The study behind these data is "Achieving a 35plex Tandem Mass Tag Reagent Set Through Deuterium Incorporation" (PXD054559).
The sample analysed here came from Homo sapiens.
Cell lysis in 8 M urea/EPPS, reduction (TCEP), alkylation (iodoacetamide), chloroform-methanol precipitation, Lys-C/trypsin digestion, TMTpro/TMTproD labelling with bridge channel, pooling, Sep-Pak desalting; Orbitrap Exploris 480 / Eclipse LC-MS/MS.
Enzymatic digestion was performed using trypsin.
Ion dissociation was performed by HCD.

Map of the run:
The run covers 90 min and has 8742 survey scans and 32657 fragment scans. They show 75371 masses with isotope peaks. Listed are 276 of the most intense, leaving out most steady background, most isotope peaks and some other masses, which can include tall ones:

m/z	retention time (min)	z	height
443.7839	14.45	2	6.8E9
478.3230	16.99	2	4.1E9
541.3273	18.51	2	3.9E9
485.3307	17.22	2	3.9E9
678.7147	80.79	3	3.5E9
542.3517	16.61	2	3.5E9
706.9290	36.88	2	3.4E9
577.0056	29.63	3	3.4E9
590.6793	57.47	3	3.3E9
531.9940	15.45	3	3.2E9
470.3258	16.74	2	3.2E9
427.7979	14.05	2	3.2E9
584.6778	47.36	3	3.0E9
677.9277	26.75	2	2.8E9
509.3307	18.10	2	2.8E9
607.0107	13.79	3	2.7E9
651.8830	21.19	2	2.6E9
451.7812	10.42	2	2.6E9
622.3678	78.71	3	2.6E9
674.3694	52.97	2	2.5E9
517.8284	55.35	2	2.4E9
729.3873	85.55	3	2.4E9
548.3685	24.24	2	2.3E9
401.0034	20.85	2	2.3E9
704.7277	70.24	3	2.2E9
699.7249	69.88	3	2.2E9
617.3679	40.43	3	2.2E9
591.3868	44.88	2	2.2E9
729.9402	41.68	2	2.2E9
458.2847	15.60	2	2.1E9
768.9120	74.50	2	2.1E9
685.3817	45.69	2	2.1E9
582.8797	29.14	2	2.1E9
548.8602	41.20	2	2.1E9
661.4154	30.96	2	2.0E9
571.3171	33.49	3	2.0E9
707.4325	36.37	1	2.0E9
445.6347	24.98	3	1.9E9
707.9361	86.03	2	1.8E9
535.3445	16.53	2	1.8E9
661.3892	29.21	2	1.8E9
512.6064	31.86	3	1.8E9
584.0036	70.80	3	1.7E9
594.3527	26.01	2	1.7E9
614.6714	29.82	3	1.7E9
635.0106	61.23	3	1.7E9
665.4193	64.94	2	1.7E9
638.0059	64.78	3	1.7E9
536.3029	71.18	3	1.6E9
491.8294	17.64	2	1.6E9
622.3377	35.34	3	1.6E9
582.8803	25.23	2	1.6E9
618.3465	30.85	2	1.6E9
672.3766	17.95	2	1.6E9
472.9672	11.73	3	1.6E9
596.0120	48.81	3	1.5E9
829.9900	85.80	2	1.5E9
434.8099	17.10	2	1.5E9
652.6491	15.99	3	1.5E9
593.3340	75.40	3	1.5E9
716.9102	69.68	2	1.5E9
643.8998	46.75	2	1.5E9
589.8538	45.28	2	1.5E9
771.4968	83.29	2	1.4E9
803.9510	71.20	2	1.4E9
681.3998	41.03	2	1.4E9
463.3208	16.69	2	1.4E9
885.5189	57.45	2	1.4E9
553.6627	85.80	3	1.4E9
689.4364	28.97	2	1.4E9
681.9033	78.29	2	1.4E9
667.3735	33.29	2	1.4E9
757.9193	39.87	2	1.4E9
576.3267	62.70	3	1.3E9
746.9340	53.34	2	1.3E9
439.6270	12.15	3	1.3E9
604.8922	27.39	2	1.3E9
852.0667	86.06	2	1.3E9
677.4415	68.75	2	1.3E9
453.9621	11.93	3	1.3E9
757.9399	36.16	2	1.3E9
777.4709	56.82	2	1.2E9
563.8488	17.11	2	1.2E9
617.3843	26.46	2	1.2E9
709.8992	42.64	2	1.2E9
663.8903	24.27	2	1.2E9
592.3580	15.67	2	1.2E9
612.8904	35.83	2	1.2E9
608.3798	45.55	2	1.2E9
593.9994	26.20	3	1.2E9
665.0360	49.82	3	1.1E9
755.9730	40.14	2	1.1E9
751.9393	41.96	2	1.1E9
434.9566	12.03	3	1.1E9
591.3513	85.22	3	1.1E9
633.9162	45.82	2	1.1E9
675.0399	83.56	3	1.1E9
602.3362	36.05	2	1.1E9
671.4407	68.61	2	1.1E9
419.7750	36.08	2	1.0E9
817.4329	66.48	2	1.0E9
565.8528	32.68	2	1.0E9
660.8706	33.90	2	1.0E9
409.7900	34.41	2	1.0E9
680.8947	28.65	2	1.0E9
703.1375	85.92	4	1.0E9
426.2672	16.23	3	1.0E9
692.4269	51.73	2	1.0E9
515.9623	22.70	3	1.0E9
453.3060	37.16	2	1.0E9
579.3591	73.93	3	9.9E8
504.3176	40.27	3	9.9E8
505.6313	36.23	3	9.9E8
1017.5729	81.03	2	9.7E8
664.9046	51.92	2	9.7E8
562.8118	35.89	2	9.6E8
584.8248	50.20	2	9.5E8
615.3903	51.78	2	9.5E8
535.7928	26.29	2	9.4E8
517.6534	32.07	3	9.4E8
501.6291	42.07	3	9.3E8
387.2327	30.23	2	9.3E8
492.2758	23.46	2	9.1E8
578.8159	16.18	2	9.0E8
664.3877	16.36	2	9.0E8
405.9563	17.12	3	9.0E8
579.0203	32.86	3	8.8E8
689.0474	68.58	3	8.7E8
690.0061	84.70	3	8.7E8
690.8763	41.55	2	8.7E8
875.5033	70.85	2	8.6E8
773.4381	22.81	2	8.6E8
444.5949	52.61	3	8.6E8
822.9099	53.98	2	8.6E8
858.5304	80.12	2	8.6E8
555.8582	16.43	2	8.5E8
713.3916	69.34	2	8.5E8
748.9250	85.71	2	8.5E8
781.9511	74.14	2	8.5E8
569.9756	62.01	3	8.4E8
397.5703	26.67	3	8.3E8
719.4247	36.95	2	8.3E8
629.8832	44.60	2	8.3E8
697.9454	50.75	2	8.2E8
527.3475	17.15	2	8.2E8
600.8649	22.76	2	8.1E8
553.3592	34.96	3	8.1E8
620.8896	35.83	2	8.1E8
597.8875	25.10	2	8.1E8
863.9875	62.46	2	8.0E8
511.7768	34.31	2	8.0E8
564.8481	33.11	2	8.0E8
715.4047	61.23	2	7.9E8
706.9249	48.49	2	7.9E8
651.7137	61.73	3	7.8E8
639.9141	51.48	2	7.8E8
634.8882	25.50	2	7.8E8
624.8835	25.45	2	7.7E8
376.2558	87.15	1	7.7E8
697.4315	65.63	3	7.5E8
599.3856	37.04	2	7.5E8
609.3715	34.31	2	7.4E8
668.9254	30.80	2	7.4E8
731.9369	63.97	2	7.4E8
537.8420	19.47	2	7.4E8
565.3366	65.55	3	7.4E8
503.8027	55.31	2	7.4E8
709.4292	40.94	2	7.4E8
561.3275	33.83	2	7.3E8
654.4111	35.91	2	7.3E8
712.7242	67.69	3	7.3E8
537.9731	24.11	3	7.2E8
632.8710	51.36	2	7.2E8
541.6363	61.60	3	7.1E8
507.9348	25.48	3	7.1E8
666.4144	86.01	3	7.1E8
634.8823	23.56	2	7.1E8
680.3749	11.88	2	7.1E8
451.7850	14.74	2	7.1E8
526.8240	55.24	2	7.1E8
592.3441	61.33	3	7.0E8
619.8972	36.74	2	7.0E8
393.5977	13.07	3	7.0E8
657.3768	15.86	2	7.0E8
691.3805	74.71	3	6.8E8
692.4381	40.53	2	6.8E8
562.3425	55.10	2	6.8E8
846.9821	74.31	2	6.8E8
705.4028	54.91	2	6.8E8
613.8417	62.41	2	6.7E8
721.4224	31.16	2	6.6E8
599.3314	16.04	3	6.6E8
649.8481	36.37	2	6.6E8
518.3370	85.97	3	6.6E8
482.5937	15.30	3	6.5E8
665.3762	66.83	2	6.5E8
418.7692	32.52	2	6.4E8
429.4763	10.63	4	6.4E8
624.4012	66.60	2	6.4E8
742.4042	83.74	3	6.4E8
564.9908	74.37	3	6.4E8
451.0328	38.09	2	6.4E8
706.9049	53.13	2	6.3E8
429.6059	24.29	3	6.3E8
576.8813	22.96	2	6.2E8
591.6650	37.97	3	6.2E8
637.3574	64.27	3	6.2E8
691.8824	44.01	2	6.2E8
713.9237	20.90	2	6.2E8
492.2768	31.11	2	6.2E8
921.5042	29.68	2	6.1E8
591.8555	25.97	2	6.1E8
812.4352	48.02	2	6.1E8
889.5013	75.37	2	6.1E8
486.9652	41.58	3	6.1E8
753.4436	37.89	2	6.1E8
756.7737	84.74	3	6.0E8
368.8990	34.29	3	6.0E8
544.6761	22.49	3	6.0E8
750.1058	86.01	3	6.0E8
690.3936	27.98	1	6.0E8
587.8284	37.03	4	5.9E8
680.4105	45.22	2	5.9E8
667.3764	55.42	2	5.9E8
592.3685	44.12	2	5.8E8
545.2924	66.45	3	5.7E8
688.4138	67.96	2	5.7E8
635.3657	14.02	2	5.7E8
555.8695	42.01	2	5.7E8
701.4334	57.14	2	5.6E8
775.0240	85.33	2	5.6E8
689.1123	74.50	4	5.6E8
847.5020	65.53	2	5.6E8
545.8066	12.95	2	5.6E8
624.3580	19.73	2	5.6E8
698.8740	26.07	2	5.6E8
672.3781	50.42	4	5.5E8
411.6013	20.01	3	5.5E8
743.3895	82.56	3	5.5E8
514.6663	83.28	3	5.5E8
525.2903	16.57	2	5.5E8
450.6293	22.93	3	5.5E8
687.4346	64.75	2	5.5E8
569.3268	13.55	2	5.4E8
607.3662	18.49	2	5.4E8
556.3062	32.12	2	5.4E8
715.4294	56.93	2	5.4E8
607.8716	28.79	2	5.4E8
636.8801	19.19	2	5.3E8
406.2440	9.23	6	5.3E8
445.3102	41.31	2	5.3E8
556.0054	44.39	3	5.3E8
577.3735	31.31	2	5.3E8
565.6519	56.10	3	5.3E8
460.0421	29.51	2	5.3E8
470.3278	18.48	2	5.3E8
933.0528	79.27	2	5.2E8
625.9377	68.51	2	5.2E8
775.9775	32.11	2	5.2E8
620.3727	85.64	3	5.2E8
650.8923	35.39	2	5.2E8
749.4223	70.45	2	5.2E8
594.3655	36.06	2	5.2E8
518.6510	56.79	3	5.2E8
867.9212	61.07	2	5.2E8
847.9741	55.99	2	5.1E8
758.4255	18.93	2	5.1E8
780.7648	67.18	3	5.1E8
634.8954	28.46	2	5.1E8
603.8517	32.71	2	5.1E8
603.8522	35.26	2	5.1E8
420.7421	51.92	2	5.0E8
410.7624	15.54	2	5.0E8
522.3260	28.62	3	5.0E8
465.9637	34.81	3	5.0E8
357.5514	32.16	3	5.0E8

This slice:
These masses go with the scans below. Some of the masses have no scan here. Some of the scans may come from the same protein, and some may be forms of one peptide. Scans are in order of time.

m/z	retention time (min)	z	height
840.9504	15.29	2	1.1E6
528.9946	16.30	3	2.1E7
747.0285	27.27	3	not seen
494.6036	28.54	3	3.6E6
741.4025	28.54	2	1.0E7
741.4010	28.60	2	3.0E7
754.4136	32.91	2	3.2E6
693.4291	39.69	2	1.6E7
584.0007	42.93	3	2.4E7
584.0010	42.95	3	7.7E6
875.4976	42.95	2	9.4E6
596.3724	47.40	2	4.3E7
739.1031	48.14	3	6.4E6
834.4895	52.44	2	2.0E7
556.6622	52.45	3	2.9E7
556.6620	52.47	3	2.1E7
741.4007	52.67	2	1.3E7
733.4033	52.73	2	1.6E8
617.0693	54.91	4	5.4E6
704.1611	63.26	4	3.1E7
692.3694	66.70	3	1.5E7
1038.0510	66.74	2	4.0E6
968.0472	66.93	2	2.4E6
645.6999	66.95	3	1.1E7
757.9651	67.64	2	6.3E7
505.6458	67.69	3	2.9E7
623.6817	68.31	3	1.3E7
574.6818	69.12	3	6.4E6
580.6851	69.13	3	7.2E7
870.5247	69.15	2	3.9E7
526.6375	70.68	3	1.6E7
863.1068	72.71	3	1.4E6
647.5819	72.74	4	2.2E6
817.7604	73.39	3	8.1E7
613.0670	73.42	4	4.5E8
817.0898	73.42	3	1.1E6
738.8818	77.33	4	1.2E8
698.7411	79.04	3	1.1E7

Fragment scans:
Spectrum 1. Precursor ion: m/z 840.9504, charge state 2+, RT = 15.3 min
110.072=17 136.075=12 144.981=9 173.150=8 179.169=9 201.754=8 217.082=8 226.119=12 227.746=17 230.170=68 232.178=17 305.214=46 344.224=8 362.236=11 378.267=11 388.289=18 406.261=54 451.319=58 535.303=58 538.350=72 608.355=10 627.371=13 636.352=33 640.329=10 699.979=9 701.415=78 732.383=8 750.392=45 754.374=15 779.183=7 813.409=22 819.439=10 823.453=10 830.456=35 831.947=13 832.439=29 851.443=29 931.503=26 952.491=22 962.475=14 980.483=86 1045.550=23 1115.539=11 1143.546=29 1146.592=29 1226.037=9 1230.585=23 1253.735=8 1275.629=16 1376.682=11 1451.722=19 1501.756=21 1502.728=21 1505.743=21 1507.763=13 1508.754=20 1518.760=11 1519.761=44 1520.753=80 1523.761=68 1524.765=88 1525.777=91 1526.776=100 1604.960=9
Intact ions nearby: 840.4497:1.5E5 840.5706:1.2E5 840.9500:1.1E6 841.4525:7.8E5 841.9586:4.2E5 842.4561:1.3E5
Sequence: (tmtpro)-TETNTEYSK(tmtpro), confident, 99%
Source protein: Telomere-associated protein RIF1 (RIF1, Q5UIP0)
Peak annotations:
136.075 imm(Y)
305.214 tag ion
378.267 a1
406.261 b1
451.319 y1
535.303 b2
538.350 y2
608.355 a3
636.352 b3
701.415 y3
732.383 b4-H2O
750.392 b4
830.456 y4
831.947 parent-H2O++
832.439 parent-NH3++
851.443 b5
931.503 y5
952.491 a6
962.475 b6-H2O
980.483 b6
1045.550 y6
1143.546 b7
1146.592 y7
1230.585 b8
1275.629 y8

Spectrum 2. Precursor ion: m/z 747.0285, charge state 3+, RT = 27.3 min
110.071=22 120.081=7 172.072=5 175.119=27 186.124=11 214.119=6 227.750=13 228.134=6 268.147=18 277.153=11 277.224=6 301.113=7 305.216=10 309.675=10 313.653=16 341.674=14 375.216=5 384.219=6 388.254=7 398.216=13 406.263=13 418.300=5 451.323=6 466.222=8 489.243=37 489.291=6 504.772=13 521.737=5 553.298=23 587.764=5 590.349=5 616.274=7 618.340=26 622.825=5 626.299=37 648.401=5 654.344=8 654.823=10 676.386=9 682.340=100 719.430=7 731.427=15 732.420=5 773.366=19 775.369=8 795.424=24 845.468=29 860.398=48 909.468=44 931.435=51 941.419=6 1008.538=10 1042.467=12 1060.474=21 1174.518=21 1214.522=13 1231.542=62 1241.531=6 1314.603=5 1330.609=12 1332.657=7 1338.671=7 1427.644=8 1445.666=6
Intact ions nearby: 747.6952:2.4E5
Sequence: (tmtpro)-TM(ox)ELNVGNEASFHGQER, confident, 99%
Source protein: Telomere-associated protein RIF1 (RIF1, Q5UIP0)
Peak annotations:
110.071 imm(H)
120.081 imm(F)
172.072 GN internal
175.119 y1
186.124 NV-CO internal
214.119 NV internal
228.134 LN internal
301.113 GNE internal
305.216 tag ion
313.653 y5++
406.263 b1
466.222 y8++
489.243 y4
521.737 y9-H2O++
553.298 b2
587.764 y10++
616.274 y11++
618.340 b3-CH4SO
626.299 y5
654.344 a3
682.340 b3
731.427 b4-CH4SO
773.366 y6
795.424 b4
845.468 b5-CH4SO
860.398 y7
909.468 b5
931.435 y8
1008.538 b6
1042.467 y9-H2O
1060.474 y9
1174.518 y10
1214.522 y11-NH3
1231.542 y11
1330.609 y12

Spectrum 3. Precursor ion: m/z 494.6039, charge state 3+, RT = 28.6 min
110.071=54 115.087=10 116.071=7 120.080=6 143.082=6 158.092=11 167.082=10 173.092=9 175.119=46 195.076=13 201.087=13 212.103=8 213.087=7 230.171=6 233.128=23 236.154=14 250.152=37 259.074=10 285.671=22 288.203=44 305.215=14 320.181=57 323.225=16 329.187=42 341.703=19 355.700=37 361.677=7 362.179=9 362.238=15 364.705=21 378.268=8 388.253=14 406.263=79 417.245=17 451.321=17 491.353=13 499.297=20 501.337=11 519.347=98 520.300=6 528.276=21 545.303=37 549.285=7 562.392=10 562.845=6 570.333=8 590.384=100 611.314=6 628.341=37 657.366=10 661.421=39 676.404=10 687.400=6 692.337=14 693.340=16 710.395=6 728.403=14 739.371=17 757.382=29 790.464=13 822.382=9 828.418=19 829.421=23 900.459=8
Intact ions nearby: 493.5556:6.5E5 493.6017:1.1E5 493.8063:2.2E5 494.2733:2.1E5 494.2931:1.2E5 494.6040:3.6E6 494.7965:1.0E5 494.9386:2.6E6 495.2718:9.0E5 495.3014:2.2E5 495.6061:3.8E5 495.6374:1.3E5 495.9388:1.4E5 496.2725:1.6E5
Sequence: (tmtpro)-TLAAEM(ox)QELR, confident, 99%
Source protein: Cell cycle and apoptosis regulator protein 2 (CCAR2, Q8N163)
Peak annotations:
115.087 AA-CO internal
143.082 AA internal
158.092 y1-NH3
173.092 AE-CO internal
175.119 y1
201.087 AE internal
288.203 y2
305.215 tag ion
378.268 a1
406.263 b1
417.245 y3
491.353 a2
501.337 b2-H2O
519.347 b2
528.276 y4-NH3
545.303 y4
562.392 a3
590.384 b3
628.341 y5-CH4SO
661.421 b4
692.337 y5
757.382 y6-CH4SO
790.464 b5
828.418 y7-CH4SO

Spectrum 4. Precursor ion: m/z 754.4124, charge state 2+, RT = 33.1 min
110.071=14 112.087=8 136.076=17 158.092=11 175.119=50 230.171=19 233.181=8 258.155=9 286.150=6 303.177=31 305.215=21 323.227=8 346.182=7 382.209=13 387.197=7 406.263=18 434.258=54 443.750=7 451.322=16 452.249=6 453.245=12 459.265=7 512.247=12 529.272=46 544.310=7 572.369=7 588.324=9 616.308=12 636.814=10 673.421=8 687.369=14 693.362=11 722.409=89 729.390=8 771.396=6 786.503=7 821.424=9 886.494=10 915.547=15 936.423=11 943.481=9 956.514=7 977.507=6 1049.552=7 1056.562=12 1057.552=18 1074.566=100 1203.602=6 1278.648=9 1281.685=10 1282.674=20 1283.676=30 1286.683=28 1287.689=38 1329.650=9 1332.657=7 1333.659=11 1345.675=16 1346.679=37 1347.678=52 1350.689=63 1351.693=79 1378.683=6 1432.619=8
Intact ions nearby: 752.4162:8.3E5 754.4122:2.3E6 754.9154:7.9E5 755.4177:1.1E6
Sequence: (tmtpro)-EPGVQAYIGNR, confident, 99%
Source protein: Phosphatidylinositol 4-kinase beta (PI4KB, Q9UBF8)
Peak annotations:
112.087 imm(R-NH3)
136.076 imm(Y)
158.092 y1-NH3
175.119 y1
305.215 tag ion
346.182 y3
382.209 PGVQ internal
406.263 a1
434.258 b1
453.245 PGVQA internal
459.265 y4
529.272 y10-NH3++
588.324 b3
616.308 PGVQAY internal
693.362 y6
821.424 y7
886.494 b6
977.507 y9
1049.552 b7
1057.552 y10-NH3
1074.566 y10

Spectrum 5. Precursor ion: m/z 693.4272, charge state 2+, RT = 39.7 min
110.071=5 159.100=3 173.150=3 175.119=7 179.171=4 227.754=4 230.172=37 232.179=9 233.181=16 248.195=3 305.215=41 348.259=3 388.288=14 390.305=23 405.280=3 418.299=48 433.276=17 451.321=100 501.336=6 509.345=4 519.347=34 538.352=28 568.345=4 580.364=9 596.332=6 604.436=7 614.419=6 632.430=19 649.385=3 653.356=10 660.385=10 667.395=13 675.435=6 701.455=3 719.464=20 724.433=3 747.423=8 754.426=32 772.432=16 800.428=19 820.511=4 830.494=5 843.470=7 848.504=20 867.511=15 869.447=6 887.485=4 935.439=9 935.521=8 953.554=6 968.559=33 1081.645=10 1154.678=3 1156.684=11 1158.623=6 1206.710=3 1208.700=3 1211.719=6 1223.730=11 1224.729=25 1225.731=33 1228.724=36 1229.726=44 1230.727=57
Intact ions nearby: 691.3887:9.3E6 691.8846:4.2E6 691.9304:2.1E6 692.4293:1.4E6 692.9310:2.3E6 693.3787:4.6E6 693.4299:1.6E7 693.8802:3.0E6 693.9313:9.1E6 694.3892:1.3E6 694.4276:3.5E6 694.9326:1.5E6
Sequence: (tmtpro)-LTLSESK(tmtpro), confident, 99%
Source protein: Centrosomal protein of 135 kDa (CEP135, Q66GS9)
Peak annotations:
305.215 tag ion
390.305 a1
418.299 b1
451.321 y1
501.336 b2-H2O
519.347 b2
538.352 y2
604.436 a3
614.419 b3-H2O
632.430 b3
649.385 y3-H2O
667.395 y3
701.455 b4-H2O
719.464 b4
754.426 y4
820.511 a5
830.494 b5-H2O
848.504 b5
867.511 y5
968.559 y6

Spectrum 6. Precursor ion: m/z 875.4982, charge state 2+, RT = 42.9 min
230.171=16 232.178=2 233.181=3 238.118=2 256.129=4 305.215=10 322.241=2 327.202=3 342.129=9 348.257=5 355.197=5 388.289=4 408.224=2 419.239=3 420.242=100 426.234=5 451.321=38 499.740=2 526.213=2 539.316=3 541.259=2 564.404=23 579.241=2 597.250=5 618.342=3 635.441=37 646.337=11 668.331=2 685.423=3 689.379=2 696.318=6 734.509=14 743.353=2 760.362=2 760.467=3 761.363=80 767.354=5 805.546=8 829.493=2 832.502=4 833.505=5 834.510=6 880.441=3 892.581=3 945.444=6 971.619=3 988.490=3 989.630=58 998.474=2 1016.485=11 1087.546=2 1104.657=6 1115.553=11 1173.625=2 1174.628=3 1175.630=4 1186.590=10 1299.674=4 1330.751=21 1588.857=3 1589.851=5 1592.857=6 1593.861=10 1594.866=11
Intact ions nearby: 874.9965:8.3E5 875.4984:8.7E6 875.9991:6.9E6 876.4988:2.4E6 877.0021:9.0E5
Sequence: (tmtpro)-DPEDPSAVALK(tmtpro), confident, 99%
Source protein: Phosphatidylinositol 4-kinase beta (PI4KB, Q9UBF8)
Peak annotations:
238.118 PSA-H2O internal
256.129 PSA internal
305.215 tag ion
342.129 PED internal
355.197 PSAV internal
420.242 b1
426.234 PSAVA internal
451.321 y1
526.213 PEDPS internal
539.316 PSAVAL internal
564.404 y2
597.250 PEDPSA internal
618.342 a3
635.441 y3
646.337 b3
734.509 y4
743.353 b4-H2O
761.363 b4
805.546 y5
892.581 y6
945.444 b6
971.619 y7-H2O
988.490 a7
989.630 y7
998.474 b7-H2O
1016.485 b7
1104.657 y8
1115.553 b8
1186.590 b9
1299.674 b10
1330.751 y10

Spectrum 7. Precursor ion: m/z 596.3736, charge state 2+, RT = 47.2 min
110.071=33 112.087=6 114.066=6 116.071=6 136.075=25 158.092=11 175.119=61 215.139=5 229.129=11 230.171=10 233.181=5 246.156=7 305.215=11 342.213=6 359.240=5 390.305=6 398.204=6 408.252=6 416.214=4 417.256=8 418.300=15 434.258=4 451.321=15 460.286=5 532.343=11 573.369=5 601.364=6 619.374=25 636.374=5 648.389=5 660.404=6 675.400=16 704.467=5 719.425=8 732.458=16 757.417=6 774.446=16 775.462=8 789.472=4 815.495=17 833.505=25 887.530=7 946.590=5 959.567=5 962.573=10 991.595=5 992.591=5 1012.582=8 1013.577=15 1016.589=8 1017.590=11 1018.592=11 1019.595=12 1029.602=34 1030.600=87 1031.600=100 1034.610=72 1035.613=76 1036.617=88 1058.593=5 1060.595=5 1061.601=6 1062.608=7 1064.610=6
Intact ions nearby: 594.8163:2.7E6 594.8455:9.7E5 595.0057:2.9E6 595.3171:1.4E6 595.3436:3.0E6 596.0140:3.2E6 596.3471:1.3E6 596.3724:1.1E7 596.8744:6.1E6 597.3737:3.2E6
Sequence: (tmtpro)-LNSLTLAR, confident, 99%
Source protein: Leucine-rich repeat protein SHOC-2 (SHOC2, Q9UQ13)
Peak annotations:
112.087 imm(R-NH3)
158.092 y1-NH3
175.119 y1
229.129 y2-NH3
246.156 y2
305.215 tag ion
342.213 y3-NH3
359.240 y3
390.305 a1
416.214 NSLT internal
418.300 b1
460.286 y4
532.343 b2
573.369 y5
601.364 b3-H2O
619.374 b3
660.404 y6
704.467 a4
732.458 b4
757.417 y7-NH3
774.446 y7
815.495 b5-H2O
833.505 b5
946.590 b6

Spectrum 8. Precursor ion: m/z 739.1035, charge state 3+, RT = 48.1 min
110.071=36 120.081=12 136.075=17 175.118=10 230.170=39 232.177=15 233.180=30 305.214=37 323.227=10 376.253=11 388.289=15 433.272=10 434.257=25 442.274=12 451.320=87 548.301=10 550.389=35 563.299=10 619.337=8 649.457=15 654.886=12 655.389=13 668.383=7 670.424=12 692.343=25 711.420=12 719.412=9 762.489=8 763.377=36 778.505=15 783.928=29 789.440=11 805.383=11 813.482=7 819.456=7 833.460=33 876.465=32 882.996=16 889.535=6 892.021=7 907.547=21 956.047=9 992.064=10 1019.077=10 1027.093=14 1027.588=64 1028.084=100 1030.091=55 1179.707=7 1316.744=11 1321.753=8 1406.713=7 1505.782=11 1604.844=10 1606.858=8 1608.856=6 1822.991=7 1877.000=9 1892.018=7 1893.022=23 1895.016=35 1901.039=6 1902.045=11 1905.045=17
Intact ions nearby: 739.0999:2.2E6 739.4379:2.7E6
Sequence: (tmtpro)-EEEAIK(tmtpro)EEVVK(tmtpro), confident, 99%
Source protein: Cell cycle and apoptosis regulator protein 2 (CCAR2, Q8N163)
Peak annotations:
305.214 tag ion
434.257 b1
451.320 y1
550.389 y2
563.299 b2
649.457 y3
654.886 b6++
655.389 b6++ M+1
670.424 y6++
692.343 b3
719.412 b7++
762.489 y8++
763.377 b4
778.505 y4
783.928 b8++
833.460 b9++
876.465 b5
882.996 b10++
889.535 y5-H2O
907.547 y5

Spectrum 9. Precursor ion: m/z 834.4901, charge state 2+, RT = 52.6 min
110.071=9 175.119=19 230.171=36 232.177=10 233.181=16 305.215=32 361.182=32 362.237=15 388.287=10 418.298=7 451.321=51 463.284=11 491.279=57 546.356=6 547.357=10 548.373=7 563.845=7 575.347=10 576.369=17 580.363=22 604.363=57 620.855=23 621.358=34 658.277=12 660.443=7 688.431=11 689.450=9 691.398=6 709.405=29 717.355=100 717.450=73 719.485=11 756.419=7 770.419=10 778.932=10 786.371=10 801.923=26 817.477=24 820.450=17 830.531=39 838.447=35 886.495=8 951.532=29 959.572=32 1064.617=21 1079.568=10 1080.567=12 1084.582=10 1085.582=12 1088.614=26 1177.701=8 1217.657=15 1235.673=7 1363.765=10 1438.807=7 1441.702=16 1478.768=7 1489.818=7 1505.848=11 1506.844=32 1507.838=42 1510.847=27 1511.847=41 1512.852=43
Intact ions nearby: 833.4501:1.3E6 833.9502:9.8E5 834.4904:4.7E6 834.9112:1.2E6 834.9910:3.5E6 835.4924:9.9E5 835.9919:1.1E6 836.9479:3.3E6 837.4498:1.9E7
Sequence: (tmtpro)-GEILLEEEK(tmtpro), confident, 99%
Source protein: Telomere-associated protein RIF1 (RIF1, Q5UIP0)
Peak annotations:
305.215 tag ion
362.237 b1
451.321 y1
463.284 a2
491.279 b2
576.369 a3
580.363 y2
604.363 b3
689.450 a4
691.398 y3-H2O
709.405 y3
717.450 b4
830.531 b5
838.447 y4
951.532 y5
959.572 b6
1064.617 y6
1088.614 b7
1177.701 y7
1217.657 b8

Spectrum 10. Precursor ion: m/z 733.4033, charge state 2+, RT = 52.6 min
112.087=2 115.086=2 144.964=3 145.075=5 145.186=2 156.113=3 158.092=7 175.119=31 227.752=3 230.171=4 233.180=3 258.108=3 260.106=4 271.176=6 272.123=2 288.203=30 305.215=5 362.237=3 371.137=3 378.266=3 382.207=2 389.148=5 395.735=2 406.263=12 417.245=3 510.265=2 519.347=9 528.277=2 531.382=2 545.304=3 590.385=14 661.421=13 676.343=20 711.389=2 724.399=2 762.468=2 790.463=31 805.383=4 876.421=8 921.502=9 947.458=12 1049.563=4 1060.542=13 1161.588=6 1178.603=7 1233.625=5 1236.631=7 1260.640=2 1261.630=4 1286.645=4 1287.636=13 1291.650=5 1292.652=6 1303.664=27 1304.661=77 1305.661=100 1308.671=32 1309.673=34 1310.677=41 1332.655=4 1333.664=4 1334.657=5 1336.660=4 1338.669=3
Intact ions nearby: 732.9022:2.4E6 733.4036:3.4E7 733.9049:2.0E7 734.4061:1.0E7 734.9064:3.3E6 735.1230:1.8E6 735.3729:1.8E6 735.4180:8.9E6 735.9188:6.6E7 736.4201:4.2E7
Relative to scan 3, this peptide measures about 16.00 Da lighter. Recurring here: that scan's b2, b3, b4, b5, y1, y2, y3 and y4. Shifted by that mass: scan 3's y5 to 676.343.
Sequence: (tmtpro)-TLAAEMQELR, confident, 99%
Source protein: Cell cycle and apoptosis regulator protein 2 (CCAR2, Q8N163)
Peak annotations:
112.087 imm(R-NH3)
158.092 y1-NH3
175.119 y1
271.176 y2-NH3
272.123 AAE internal
288.203 y2
305.215 tag ion
371.137 EMQ-H2O internal
378.266 a1
389.148 EMQ internal
406.263 b1
417.245 y3
519.347 b2
528.277 y4-NH3
545.304 y4
590.385 b3
661.421 b4
676.343 y5
724.399 parent-H2O++
762.468 a5
790.463 b5
805.383 y6
876.421 y7
921.502 b6
947.458 y8
1049.563 b7
1060.542 y9
1161.588 b8-NH3
1178.603 b8

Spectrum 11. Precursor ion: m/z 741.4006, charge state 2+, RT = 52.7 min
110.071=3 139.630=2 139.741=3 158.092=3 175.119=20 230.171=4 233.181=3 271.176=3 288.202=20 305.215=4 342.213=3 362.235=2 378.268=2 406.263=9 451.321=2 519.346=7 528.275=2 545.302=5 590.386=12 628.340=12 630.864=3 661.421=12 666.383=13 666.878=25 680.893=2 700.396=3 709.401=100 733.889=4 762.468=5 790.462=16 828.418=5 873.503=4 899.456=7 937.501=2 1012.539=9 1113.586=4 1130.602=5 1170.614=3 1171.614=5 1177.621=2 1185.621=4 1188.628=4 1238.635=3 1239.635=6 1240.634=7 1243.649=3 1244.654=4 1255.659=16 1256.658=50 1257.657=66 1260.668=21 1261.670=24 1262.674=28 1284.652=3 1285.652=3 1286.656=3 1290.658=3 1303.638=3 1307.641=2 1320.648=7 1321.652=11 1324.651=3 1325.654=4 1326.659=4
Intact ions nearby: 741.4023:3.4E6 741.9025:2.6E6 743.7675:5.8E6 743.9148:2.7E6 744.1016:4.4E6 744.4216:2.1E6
Same neutral mass as scan 3, at another charge, but 24 min later. The peaks in common include scan 3's b1, b2, b3, b4, b5, y1, y2 and y4.
Sequence: (tmtpro)-TLAAEM(ox)QELR, confident, 99%
Source protein: Cell cycle and apoptosis regulator protein 2 (CCAR2, Q8N163)
Peak annotations:
158.092 y1-NH3
175.119 y1
271.176 y2-NH3
288.202 y2
305.215 tag ion
378.268 a1
406.263 b1
519.346 b2
528.275 y4-NH3
545.302 y4
590.386 b3
628.340 y5-CH4SO
661.421 b4
709.401 parent-CH4SO++
762.468 a5
790.462 b5
828.418 y7-CH4SO
873.503 b6-CH4SO
899.456 y8-CH4SO
937.501 b6
1012.539 y9-CH4SO
1130.602 b8-CH4SO
1290.658 b9-NH3

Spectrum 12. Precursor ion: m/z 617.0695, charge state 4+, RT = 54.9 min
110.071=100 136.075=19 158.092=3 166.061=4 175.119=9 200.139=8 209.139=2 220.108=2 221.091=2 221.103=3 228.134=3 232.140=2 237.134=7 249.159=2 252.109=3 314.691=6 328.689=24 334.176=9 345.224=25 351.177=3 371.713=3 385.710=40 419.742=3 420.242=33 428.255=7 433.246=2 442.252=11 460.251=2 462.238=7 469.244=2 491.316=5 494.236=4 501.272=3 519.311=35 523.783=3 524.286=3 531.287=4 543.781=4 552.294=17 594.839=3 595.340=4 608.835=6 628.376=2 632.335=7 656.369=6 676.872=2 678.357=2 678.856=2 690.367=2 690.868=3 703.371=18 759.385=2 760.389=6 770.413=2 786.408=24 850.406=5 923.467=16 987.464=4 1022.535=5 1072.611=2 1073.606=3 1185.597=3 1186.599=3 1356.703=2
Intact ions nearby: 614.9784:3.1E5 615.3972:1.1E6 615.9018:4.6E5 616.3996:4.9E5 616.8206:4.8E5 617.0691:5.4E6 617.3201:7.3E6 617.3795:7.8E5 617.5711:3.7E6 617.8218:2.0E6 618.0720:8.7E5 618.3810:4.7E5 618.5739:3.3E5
Sequence: (tmtpro)-DVHNIYGLYVHM(ox)ATADGLR, confident, 99%
Source protein: Neutral alpha-glucosidase AB (GANAB, Q14697)
Peak annotations:
110.071 imm(H)
136.075 imm(Y)
158.092 y1-NH3
175.119 y1
200.139 NI-CO internal
209.139 VH-CO internal
221.091 YG internal
228.134 NI internal
237.134 VH internal
252.109 HN internal
328.689 b3++
334.176 IYG internal
345.224 y3
351.177 VHN internal
385.710 b4++
420.242 b1
433.246 b5-H2O++
442.252 b5++
460.251 y4
462.238 y9-CH4SO++
491.316 a2
494.236 y9++
519.311 b2
523.783 b6++
524.286 b6++ M+1
531.287 y5
552.294 b7++
608.835 b8++
628.376 a3
632.335 y6
656.369 b3
690.367 b9++
690.868 b9++ M+1
703.371 y7
770.413 b4
786.408 y8-CH4SO
850.406 y8
923.467 y9-CH4SO
987.464 y9
1022.535 y10-CH4SO
1185.597 y11-CH4SO
1186.599 y11-CH4SO M+1

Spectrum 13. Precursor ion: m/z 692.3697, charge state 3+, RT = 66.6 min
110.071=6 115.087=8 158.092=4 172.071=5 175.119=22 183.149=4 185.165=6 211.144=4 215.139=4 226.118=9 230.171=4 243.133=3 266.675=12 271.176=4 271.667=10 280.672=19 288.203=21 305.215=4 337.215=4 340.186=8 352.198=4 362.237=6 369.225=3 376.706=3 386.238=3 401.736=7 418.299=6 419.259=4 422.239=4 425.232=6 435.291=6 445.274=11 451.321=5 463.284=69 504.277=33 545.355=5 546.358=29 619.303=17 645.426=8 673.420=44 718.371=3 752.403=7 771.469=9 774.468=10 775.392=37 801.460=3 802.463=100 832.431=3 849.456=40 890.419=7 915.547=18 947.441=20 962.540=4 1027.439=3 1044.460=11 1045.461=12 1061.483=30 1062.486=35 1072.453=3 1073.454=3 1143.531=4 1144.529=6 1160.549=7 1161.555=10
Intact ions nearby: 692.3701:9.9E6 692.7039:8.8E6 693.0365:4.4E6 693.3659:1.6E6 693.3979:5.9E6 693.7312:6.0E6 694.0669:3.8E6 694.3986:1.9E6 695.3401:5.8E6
Sequence: (tmtpro)-GTPLELVNGDGVDSEIR, confident, 99%
Source protein: Phosphatidylinositol 4-kinase beta (PI4KB, Q9UBF8)
Peak annotations:
158.092 y1-NH3
172.071 NG internal
175.119 y1
183.149 PL-CO internal
211.144 PL internal
215.139 LE-CO internal
243.133 LE internal
271.176 y2-NH3
288.203 y2
305.215 tag ion
340.186 PLE internal
362.237 b1
435.291 a2
445.274 b2-H2O
463.284 b2
504.277 y4
619.303 y5
645.426 a4
673.420 b4
718.371 y6
774.468 a5
775.392 y7
802.463 b5
890.419 y8
915.547 b6
947.441 y9
1044.460 y10-NH3
1045.461 y10-NH3 M+1
1061.483 y10
1062.486 y10 M+1
1143.531 y11-NH3
1160.549 y11

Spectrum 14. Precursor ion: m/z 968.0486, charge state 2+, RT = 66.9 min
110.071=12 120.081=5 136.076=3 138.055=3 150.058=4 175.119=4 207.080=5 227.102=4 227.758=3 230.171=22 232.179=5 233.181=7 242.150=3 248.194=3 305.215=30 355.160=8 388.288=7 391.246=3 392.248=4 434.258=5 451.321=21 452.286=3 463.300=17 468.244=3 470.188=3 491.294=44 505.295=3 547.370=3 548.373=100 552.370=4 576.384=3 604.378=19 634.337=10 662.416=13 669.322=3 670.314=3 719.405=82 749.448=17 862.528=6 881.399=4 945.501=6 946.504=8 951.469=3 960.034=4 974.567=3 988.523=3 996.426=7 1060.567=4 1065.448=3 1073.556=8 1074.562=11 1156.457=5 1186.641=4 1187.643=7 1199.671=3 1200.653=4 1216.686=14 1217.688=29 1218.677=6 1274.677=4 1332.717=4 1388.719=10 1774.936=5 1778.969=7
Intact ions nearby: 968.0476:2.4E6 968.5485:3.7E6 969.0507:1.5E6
Sequence: (tmtpro)-WIDPEQLSNPK(tmtpro), confident, 99%
Source protein: Zinc finger protein ZIC 2 (ZIC2, O95409)
Peak annotations:
227.102 PE internal
242.150 QL internal
305.215 tag ion
355.160 PEQ internal
451.321 y1
463.300 a1
468.244 PEQL internal
470.188 DPEQ internal
491.294 b1
548.373 y2
576.384 a2
604.378 b2
662.416 y3
669.322 PEQLSN internal
719.405 b3
749.448 y4
862.528 y5
945.501 b5
1073.556 b6
1074.562 b6 M+1
1186.641 b7
1216.686 y8

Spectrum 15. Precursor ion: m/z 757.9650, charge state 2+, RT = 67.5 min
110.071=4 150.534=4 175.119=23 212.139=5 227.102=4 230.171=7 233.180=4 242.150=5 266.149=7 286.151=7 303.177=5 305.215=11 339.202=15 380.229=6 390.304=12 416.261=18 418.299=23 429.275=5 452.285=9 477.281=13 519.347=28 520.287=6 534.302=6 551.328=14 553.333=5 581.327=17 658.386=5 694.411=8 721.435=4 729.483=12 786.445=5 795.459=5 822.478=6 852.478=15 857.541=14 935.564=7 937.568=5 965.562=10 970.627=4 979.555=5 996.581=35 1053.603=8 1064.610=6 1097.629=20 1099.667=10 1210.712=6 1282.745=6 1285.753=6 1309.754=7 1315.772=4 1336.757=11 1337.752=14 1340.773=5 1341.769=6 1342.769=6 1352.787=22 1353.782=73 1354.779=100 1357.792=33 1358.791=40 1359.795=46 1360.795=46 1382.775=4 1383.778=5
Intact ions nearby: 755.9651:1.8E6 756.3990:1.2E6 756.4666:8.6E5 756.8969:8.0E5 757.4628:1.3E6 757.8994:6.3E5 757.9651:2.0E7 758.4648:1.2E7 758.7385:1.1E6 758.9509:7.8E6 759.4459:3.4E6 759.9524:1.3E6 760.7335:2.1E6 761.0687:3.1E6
Sequence: (tmtpro)-LTPLQLEIQR, confident, 99%
Source protein: Cell cycle and apoptosis regulator protein 2 (CCAR2, Q8N163)
Peak annotations:
175.119 y1
286.151 y2-NH3
303.177 y2
305.215 tag ion
339.202 PLQ internal
390.304 a1
416.261 y3
418.299 b1
452.285 PLQL internal
519.347 b2
581.327 PLQLE internal
658.386 y5
694.411 PLQLEI internal
729.483 b4
786.445 y6
857.541 b5
970.627 b6
979.555 y8-NH3
996.581 y8
1097.629 y9
1099.667 b7

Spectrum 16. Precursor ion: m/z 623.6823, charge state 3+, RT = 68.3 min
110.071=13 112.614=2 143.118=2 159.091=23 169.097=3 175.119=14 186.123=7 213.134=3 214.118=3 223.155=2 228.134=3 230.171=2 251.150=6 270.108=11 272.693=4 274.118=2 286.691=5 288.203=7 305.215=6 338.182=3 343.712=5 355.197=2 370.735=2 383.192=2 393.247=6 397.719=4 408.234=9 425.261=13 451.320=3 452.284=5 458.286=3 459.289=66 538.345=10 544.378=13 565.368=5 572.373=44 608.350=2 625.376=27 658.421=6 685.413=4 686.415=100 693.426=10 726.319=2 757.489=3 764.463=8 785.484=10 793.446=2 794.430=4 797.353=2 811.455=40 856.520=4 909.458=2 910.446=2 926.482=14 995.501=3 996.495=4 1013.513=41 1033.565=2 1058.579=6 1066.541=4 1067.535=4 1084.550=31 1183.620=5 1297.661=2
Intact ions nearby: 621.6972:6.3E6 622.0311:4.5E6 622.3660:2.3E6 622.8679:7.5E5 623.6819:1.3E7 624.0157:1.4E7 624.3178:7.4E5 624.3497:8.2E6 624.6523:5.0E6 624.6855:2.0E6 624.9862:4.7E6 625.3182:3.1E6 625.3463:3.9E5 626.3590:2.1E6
Sequence: (tmtpro)-PGINVASDWSIHLR, confident, 99%
Source protein: Neutral alpha-glucosidase AB (GANAB, Q14697)
Peak annotations:
110.071 imm(H)
159.091 imm(W)
175.119 y1
186.123 NV-CO internal
213.134 y3++
214.118 NV internal
223.155 IH-CO internal
228.134 IN internal
251.150 IH internal
274.118 WS internal
288.203 y2
305.215 tag ion
338.182 SIH internal
397.719 y6-NH3++
408.234 y3-NH3
425.261 y3
459.289 b2
538.345 y4
544.378 a3
572.373 b3
608.350 y5-NH3
625.376 y5
658.421 a4
686.415 b4
757.489 a5
785.484 b5
793.446 y6-H2O
794.430 y6-NH3
811.455 y6
856.520 b6
909.458 y7-NH3
926.482 y7
995.501 y8-H2O
996.495 y8-NH3
1013.513 y8
1058.579 b8
1066.541 y9-H2O
1067.535 y9-H2O M+1
1084.550 y9
1183.620 y10
1297.661 y11

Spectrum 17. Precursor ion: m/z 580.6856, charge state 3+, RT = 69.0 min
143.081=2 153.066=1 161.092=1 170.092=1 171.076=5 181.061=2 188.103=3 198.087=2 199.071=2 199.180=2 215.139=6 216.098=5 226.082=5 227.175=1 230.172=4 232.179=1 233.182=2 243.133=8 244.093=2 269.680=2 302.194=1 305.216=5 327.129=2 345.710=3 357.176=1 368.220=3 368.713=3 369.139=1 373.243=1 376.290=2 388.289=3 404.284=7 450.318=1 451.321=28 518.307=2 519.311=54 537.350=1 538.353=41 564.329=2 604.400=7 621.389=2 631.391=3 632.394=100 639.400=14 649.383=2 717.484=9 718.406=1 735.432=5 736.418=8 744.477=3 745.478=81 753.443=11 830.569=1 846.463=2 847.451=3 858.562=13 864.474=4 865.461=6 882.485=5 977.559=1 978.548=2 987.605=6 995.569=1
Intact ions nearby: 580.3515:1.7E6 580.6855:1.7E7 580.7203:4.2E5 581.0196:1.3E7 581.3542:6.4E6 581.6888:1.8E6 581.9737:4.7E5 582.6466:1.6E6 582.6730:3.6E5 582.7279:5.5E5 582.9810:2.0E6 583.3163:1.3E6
Sequence: (tmtpro)-VDLILENTSK(tmtpro), confident, 99%
Source protein: Ribosome biogenesis protein NOP53 (NOP53, Q9NZM5)
Peak annotations:
188.103 NT-CO internal
198.087 NT-H2O internal
199.180 LI-CO internal
215.139 LE-CO internal
216.098 NT internal
226.082 EN-H2O internal
227.175 LI internal
243.133 LE internal
244.093 EN internal
269.680 y2++
305.216 tag ion
357.176 LEN internal
368.220 y4-H2O++
368.713 y4-NH3++
376.290 a1
404.284 b1
451.321 y1
519.311 b2
538.353 y2
604.400 a3
621.389 y3-H2O
632.394 b3
639.400 y3
717.484 a4
735.432 y4-H2O
736.418 y4-NH3
745.478 b4
753.443 y4
830.569 a5
858.562 b5
864.474 y5-H2O
865.461 y5-NH3
882.485 y5
977.559 y6-H2O
978.548 y6-NH3
987.605 b6
995.569 y6

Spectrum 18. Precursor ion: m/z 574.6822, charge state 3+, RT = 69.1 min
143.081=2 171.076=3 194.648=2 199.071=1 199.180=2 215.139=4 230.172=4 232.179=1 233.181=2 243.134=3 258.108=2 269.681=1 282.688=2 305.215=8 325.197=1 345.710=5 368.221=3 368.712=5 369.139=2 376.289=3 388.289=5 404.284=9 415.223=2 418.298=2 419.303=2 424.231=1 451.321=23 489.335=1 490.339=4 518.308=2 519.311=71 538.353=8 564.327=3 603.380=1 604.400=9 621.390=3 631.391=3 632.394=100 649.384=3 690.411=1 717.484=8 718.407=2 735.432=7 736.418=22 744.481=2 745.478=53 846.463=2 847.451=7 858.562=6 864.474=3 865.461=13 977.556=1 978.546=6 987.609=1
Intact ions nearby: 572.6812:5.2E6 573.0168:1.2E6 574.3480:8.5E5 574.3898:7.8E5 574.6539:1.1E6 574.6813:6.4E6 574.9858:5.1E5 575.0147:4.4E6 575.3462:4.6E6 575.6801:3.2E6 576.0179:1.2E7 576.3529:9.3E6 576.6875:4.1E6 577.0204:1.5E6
Relative to scan 17, the neutral mass is about 18.01 Da lighter. The peaks in common include scan 17's b2, b3, b4, b5, b6, y1, y2 and y2++. Moved by the same mass: that scan's y3 to 621.390, y4 to 735.432, y5 to 864.474, y6 to 977.556.
Sequence: (tmtpro)-VDLILENT(-h2o)SK(tmtpro), fairly confident, 90%
Source protein: Ribosome biogenesis protein NOP53 (NOP53, Q9NZM5)
Peak annotations:
143.081 T(-h2o)S-CO internal
171.076 T(-h2o)S internal
215.139 LE-CO internal
243.134 LE internal
269.681 y2++
305.215 tag ion
368.221 y4++
376.289 a1
404.284 b1
424.231 y5-NH3++
451.321 y1
519.311 b2
538.353 y2
603.380 y3-H2O
604.400 a3
621.390 y3
632.394 b3
717.484 a4
718.407 y4-NH3
735.432 y4
745.478 b4
846.463 y5-H2O
847.451 y5-NH3
858.562 b5
864.474 y5
977.556 y6
987.609 b6

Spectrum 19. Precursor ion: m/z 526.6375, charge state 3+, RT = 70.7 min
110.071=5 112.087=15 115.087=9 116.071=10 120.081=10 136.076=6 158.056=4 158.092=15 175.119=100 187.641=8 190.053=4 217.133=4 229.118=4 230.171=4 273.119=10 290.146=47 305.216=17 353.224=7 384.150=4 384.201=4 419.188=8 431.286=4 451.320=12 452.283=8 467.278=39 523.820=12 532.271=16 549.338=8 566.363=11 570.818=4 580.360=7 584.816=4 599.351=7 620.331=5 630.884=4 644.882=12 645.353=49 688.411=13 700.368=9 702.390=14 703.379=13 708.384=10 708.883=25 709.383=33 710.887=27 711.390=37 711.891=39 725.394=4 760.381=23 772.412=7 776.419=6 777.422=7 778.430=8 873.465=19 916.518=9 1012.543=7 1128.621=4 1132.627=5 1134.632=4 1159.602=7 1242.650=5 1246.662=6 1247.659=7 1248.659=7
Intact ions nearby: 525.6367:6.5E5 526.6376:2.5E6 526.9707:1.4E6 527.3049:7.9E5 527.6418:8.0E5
Sequence: (tmtpro)-PFRLDLLEDR, confident, 99%
Source protein: Neutral alpha-glucosidase AB (GANAB, Q14697)
Peak annotations:
112.087 imm(R-NH3)
120.081 imm(F)
158.092 y1-NH3
175.119 y1
229.118 LD internal
273.119 y2-NH3
290.146 y2
305.216 tag ion
353.224 b3++
419.188 y3
467.278 b5++
523.820 b6++
532.271 y4
549.338 b2
580.360 b7++
644.882 b8++
645.353 y5
688.411 b3-NH3
702.390 b9++
760.381 y6
873.465 y7
916.518 b5-NH3
1012.543 y8-NH3
1159.602 y9-NH3

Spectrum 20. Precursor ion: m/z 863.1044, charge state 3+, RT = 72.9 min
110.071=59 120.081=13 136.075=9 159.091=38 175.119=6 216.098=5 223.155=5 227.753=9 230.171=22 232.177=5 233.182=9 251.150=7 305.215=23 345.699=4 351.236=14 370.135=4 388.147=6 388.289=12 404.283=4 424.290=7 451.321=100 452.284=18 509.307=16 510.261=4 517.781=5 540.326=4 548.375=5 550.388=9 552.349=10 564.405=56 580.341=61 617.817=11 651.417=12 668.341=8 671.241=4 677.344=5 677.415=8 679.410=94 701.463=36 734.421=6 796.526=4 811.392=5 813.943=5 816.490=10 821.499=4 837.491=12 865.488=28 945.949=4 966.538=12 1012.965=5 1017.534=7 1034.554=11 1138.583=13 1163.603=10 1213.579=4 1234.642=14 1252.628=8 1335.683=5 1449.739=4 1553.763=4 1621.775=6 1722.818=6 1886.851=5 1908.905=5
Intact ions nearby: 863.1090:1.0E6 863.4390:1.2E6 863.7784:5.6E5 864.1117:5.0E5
Sequence: (tmtpro)-FGAVWTGDNTAEW(diox)DHLK(tmtpro), fairly confident, 90%
Source protein: Neutral alpha-glucosidase AB (GANAB, Q14697)
Peak annotations:
110.071 imm(H)
120.081 imm(F)
159.091 imm(W)
216.098 NT internal
223.155 HL-CO internal
251.150 HL internal
305.215 tag ion
351.236 y3++
388.147 TGDN internal
424.290 a1
451.321 y1
452.284 b1
509.307 b2
517.781 y5++
552.349 a3
564.405 y2
580.341 b3
617.817 y7++
651.417 a4
668.341 y8++
679.410 b4
701.463 y3
811.392 y11++
816.490 y4
837.491 a5
865.488 b5
945.949 y13-H2O++
966.538 b6
1017.534 y5-NH3
1034.554 y5
1138.583 b8
1163.603 y6
1234.642 y7
1252.628 b9
1335.683 y8
1449.739 y9
1553.763 b12
1621.775 y11
1722.818 y12
1886.851 b14
1908.905 y13

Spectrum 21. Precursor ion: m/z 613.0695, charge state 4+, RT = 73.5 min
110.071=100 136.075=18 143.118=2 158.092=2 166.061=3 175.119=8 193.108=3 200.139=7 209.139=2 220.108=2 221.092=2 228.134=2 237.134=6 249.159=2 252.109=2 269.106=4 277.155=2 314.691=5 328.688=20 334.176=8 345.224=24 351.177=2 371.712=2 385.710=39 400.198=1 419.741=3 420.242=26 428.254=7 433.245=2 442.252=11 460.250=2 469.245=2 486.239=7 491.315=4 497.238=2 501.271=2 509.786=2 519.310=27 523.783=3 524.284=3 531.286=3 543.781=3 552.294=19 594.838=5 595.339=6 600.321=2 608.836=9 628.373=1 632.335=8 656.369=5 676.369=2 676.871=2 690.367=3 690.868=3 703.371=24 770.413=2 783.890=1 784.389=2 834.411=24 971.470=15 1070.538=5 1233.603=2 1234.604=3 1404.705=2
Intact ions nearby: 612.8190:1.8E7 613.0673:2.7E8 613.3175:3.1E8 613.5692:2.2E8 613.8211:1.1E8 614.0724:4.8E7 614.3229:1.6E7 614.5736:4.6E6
Compared with scan 12, this peptide measures about 16.00 Da lighter. Recurring here: scan 12's b8++, b9++, y1, y3, y4, y5, y6 and y7. Moved by the same mass, divided by the ion's charge: scan 12's y8 to 834.411, y9 to 971.470, y9++ to 486.239.
Sequence: (tmtpro)-DVHNIYGLYVHMATADGLR, confident, 99%
Source protein: Neutral alpha-glucosidase AB (GANAB, Q14697)
Peak annotations:
110.071 imm(H)
136.075 imm(Y)
158.092 y1-NH3
175.119 y1
200.139 NI-CO internal
209.139 VH-CO internal
221.092 YG internal
228.134 NI internal
237.134 VH internal
249.159 IY-CO internal
252.109 HN internal
269.106 HM internal
277.155 IY internal
328.688 b3++
334.176 IYG internal
345.224 y3
351.177 VHN internal
385.710 b4++
400.198 YVH internal
420.242 b1
433.245 b5-H2O++
442.252 b5++
460.250 y4
486.239 y9++
491.315 a2
497.238 YGLY internal
519.310 b2
523.783 b6++
524.284 b6++ M+1
531.286 y5
543.781 b7-NH3++
552.294 b7++
600.321 b8-NH3++
608.836 b8++
628.373 a3
632.335 y6
656.369 b3
690.367 b9++
690.868 b9++ M+1
703.371 y7
770.413 b4
783.890 y14++
784.389 y14++ M+1
834.411 y8
971.470 y9
1070.538 y10
1233.603 y11
1234.604 y11 M+1

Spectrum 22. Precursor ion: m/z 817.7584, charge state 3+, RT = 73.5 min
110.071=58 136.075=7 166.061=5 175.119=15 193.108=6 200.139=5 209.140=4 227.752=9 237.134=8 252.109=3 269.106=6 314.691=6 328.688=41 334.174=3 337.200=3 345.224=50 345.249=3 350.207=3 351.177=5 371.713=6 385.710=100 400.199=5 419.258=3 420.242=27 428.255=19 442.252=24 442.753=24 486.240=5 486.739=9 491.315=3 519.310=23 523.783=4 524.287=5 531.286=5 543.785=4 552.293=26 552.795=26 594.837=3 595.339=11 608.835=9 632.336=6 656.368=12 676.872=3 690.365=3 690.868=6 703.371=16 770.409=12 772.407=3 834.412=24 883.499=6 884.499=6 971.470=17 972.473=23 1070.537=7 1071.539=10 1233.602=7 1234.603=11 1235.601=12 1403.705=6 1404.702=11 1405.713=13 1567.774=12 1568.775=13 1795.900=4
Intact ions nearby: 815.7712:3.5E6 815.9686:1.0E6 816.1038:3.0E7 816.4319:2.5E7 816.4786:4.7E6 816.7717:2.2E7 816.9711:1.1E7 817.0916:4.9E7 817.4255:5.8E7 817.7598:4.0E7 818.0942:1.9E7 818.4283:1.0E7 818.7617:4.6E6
Sequence: (tmtpro)-DVHNIYGLYVHMATADGLR isolated at M+2, confident, 99%
Source protein: Neutral alpha-glucosidase AB (GANAB, Q14697)
Peak annotations:
110.071 imm(H)
136.075 imm(Y)
175.119 y1
209.140 VH-CO internal
237.134 VH internal
252.109 HN internal
269.106 HM internal
328.688 b3++
334.174 IYG internal
345.224 y3
351.177 VHN internal
385.710 b4++
400.199 YVH internal
420.242 b1
442.252 b5++
442.753 b5++ M+1
486.240 y9++
486.739 y9++ M+1
491.315 a2
519.310 b2
523.783 b6++
524.287 b6++ M+1
531.286 y5
543.785 b7-NH3++
552.293 b7++
552.795 b7++ M+1
608.835 b8++
632.336 y6
656.368 b3
690.365 b9++
690.868 b9++ M+1
703.371 y7
770.409 b4
834.412 y8
883.499 b5
884.499 b5 M+1
971.470 y9
972.473 y9 M+1
1070.537 y10
1071.539 y10 M+1
1233.602 y11
1234.603 y11 M+1
1235.601 y11 M+2
1403.705 y13
1404.702 y13 M+1
1405.713 y13 M+2

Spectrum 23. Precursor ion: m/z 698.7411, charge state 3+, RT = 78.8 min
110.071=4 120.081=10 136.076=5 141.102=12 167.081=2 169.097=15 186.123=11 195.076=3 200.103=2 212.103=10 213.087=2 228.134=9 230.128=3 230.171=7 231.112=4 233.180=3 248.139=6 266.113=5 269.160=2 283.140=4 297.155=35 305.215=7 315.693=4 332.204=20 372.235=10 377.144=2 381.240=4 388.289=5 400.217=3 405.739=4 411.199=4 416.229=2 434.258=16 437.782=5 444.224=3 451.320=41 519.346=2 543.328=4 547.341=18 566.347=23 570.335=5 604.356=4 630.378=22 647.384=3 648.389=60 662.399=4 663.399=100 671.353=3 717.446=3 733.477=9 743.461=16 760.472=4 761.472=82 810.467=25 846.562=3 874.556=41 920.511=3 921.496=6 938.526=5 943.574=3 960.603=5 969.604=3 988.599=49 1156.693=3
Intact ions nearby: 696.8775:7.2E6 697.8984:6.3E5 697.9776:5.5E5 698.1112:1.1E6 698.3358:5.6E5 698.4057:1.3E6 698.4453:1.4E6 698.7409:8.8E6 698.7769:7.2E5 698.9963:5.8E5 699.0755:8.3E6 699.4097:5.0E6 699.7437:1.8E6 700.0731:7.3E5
Sequence: (tmtpro)-EITIINPAQFPDK(tmtpro), confident, 99%
Source protein: Translation factor GUF1, mitochondrial (GUF1, Q8N442)
Peak annotations:
120.081 imm(F)
141.102 PA-CO internal
169.097 PA internal
200.103 AQ internal
212.103 NP internal
213.087 PD internal
228.134 IN internal
283.140 NPA internal
297.155 PAQ internal
305.215 tag ion
332.204 y3++
405.739 y4++
411.199 NPAQ internal
434.258 b1
444.224 PAQF internal
451.320 y1
519.346 a2
547.341 b2
566.347 y2
630.378 b3-H2O
648.389 b3
663.399 y3
733.477 a4
743.461 b4-H2O
761.472 b4
810.467 y4
846.562 a5
874.556 b5
920.511 y5-H2O
921.496 y5-NH3
938.526 y5
960.603 a6
988.599 b6
1156.693 b8

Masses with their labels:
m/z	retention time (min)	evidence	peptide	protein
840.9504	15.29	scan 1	(tmtpro)-TETNTEYSK(tmtpro)	RIF1
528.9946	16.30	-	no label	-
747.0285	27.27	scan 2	(tmtpro)-TM(ox)ELNVGNEASFHGQER	RIF1
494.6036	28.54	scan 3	(tmtpro)-TLAAEM(ox)QELR	CCAR2
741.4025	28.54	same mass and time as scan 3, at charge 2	(tmtpro)-TLAAEM(ox)QELR	CCAR2
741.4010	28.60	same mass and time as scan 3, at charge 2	(tmtpro)-TLAAEM(ox)QELR	CCAR2
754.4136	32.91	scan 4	(tmtpro)-EPGVQAYIGNR	PI4KB
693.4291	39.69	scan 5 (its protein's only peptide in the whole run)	(tmtpro)-LTLSESK(tmtpro)	CEP135 (rests on one peptide)
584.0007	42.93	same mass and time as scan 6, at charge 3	(tmtpro)-DPEDPSAVALK(tmtpro)	PI4KB
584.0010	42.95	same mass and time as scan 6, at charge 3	(tmtpro)-DPEDPSAVALK(tmtpro)	PI4KB
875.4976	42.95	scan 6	(tmtpro)-DPEDPSAVALK(tmtpro)	PI4KB
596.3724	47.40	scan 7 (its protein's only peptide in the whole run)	(tmtpro)-LNSLTLAR	SHOC2 (rests on one peptide)
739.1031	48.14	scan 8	(tmtpro)-EEEAIK(tmtpro)EEVVK(tmtpro)	CCAR2
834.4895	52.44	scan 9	(tmtpro)-GEILLEEEK(tmtpro)	RIF1
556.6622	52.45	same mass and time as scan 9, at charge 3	(tmtpro)-GEILLEEEK(tmtpro)	RIF1
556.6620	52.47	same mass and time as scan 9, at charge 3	(tmtpro)-GEILLEEEK(tmtpro)	RIF1
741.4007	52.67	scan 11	(tmtpro)-TLAAEM(ox)QELR	CCAR2
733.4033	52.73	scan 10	(tmtpro)-TLAAEMQELR	CCAR2
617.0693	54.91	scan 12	(tmtpro)-DVHNIYGLYVHM(ox)ATADGLR	GANAB
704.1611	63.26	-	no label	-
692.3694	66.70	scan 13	(tmtpro)-GTPLELVNGDGVDSEIR	PI4KB
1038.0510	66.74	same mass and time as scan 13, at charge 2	(tmtpro)-GTPLELVNGDGVDSEIR	PI4KB
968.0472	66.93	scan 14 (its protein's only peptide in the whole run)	(tmtpro)-WIDPEQLSNPK(tmtpro)	ZIC2 (rests on one peptide)
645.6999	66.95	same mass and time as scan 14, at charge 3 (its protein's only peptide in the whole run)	(tmtpro)-WIDPEQLSNPK(tmtpro)	ZIC2 (rests on one peptide)
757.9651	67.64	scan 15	(tmtpro)-LTPLQLEIQR	CCAR2
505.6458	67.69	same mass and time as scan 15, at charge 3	(tmtpro)-LTPLQLEIQR	CCAR2
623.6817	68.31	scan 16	(tmtpro)-PGINVASDWSIHLR	GANAB
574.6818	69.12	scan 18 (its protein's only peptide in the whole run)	(tmtpro)-VDLILENT(-h2o)SK(tmtpro)	NOP53 (rests on one peptide)
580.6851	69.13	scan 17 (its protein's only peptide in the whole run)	(tmtpro)-VDLILENTSK(tmtpro)	NOP53 (rests on one peptide)
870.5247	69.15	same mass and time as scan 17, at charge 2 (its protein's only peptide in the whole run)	(tmtpro)-VDLILENTSK(tmtpro)	NOP53 (rests on one peptide)
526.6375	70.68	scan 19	(tmtpro)-PFRLDLLEDR	GANAB
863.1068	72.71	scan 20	(tmtpro)-FGAVWTGDNTAEW(diox)DHLK(tmtpro)	GANAB
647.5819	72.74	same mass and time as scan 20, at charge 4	(tmtpro)-FGAVWTGDNTAEW(diox)DHLK(tmtpro)	GANAB
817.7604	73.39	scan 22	(tmtpro)-DVHNIYGLYVHMATADGLR isolated at M+2	GANAB
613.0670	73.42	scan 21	(tmtpro)-DVHNIYGLYVHMATADGLR	GANAB
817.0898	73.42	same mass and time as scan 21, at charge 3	(tmtpro)-DVHNIYGLYVHMATADGLR	GANAB
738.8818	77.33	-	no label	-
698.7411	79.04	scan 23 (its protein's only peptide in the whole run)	(tmtpro)-EITIINPAQFPDK(tmtpro)	GUF1 (rests on one peptide)

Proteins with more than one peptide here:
- Scans 1, 2 and 9: 3 peptides of Telomere-associated protein RIF1 (RIF1, Q5UIP0). These scans cover residues 1037-1045, 1916-1932 and 2085-2093 of its 2472 residues.
- Scans 3, 8, 10, 11 and 15: 3 peptides of Cell cycle and apoptosis regulator protein 2 (CCAR2, Q8N163). These scans cover residues 586-596, 856-865 and 896-905 of its 923 residues.
- Scans 4, 6 and 13: 3 peptides of Phosphatidylinositol 4-kinase beta (PI4KB, Q9UBF8). These scans cover residues 72-88, 153-163 and 524-534 of its 816 residues.
- Scans 12, 16, 19, 20, 21 and 22: 4 peptides of Neutral alpha-glucosidase AB (GANAB, Q14697). These scans cover residues 155-164, 570-588, 611-627 and 931-944 of its 944 residues.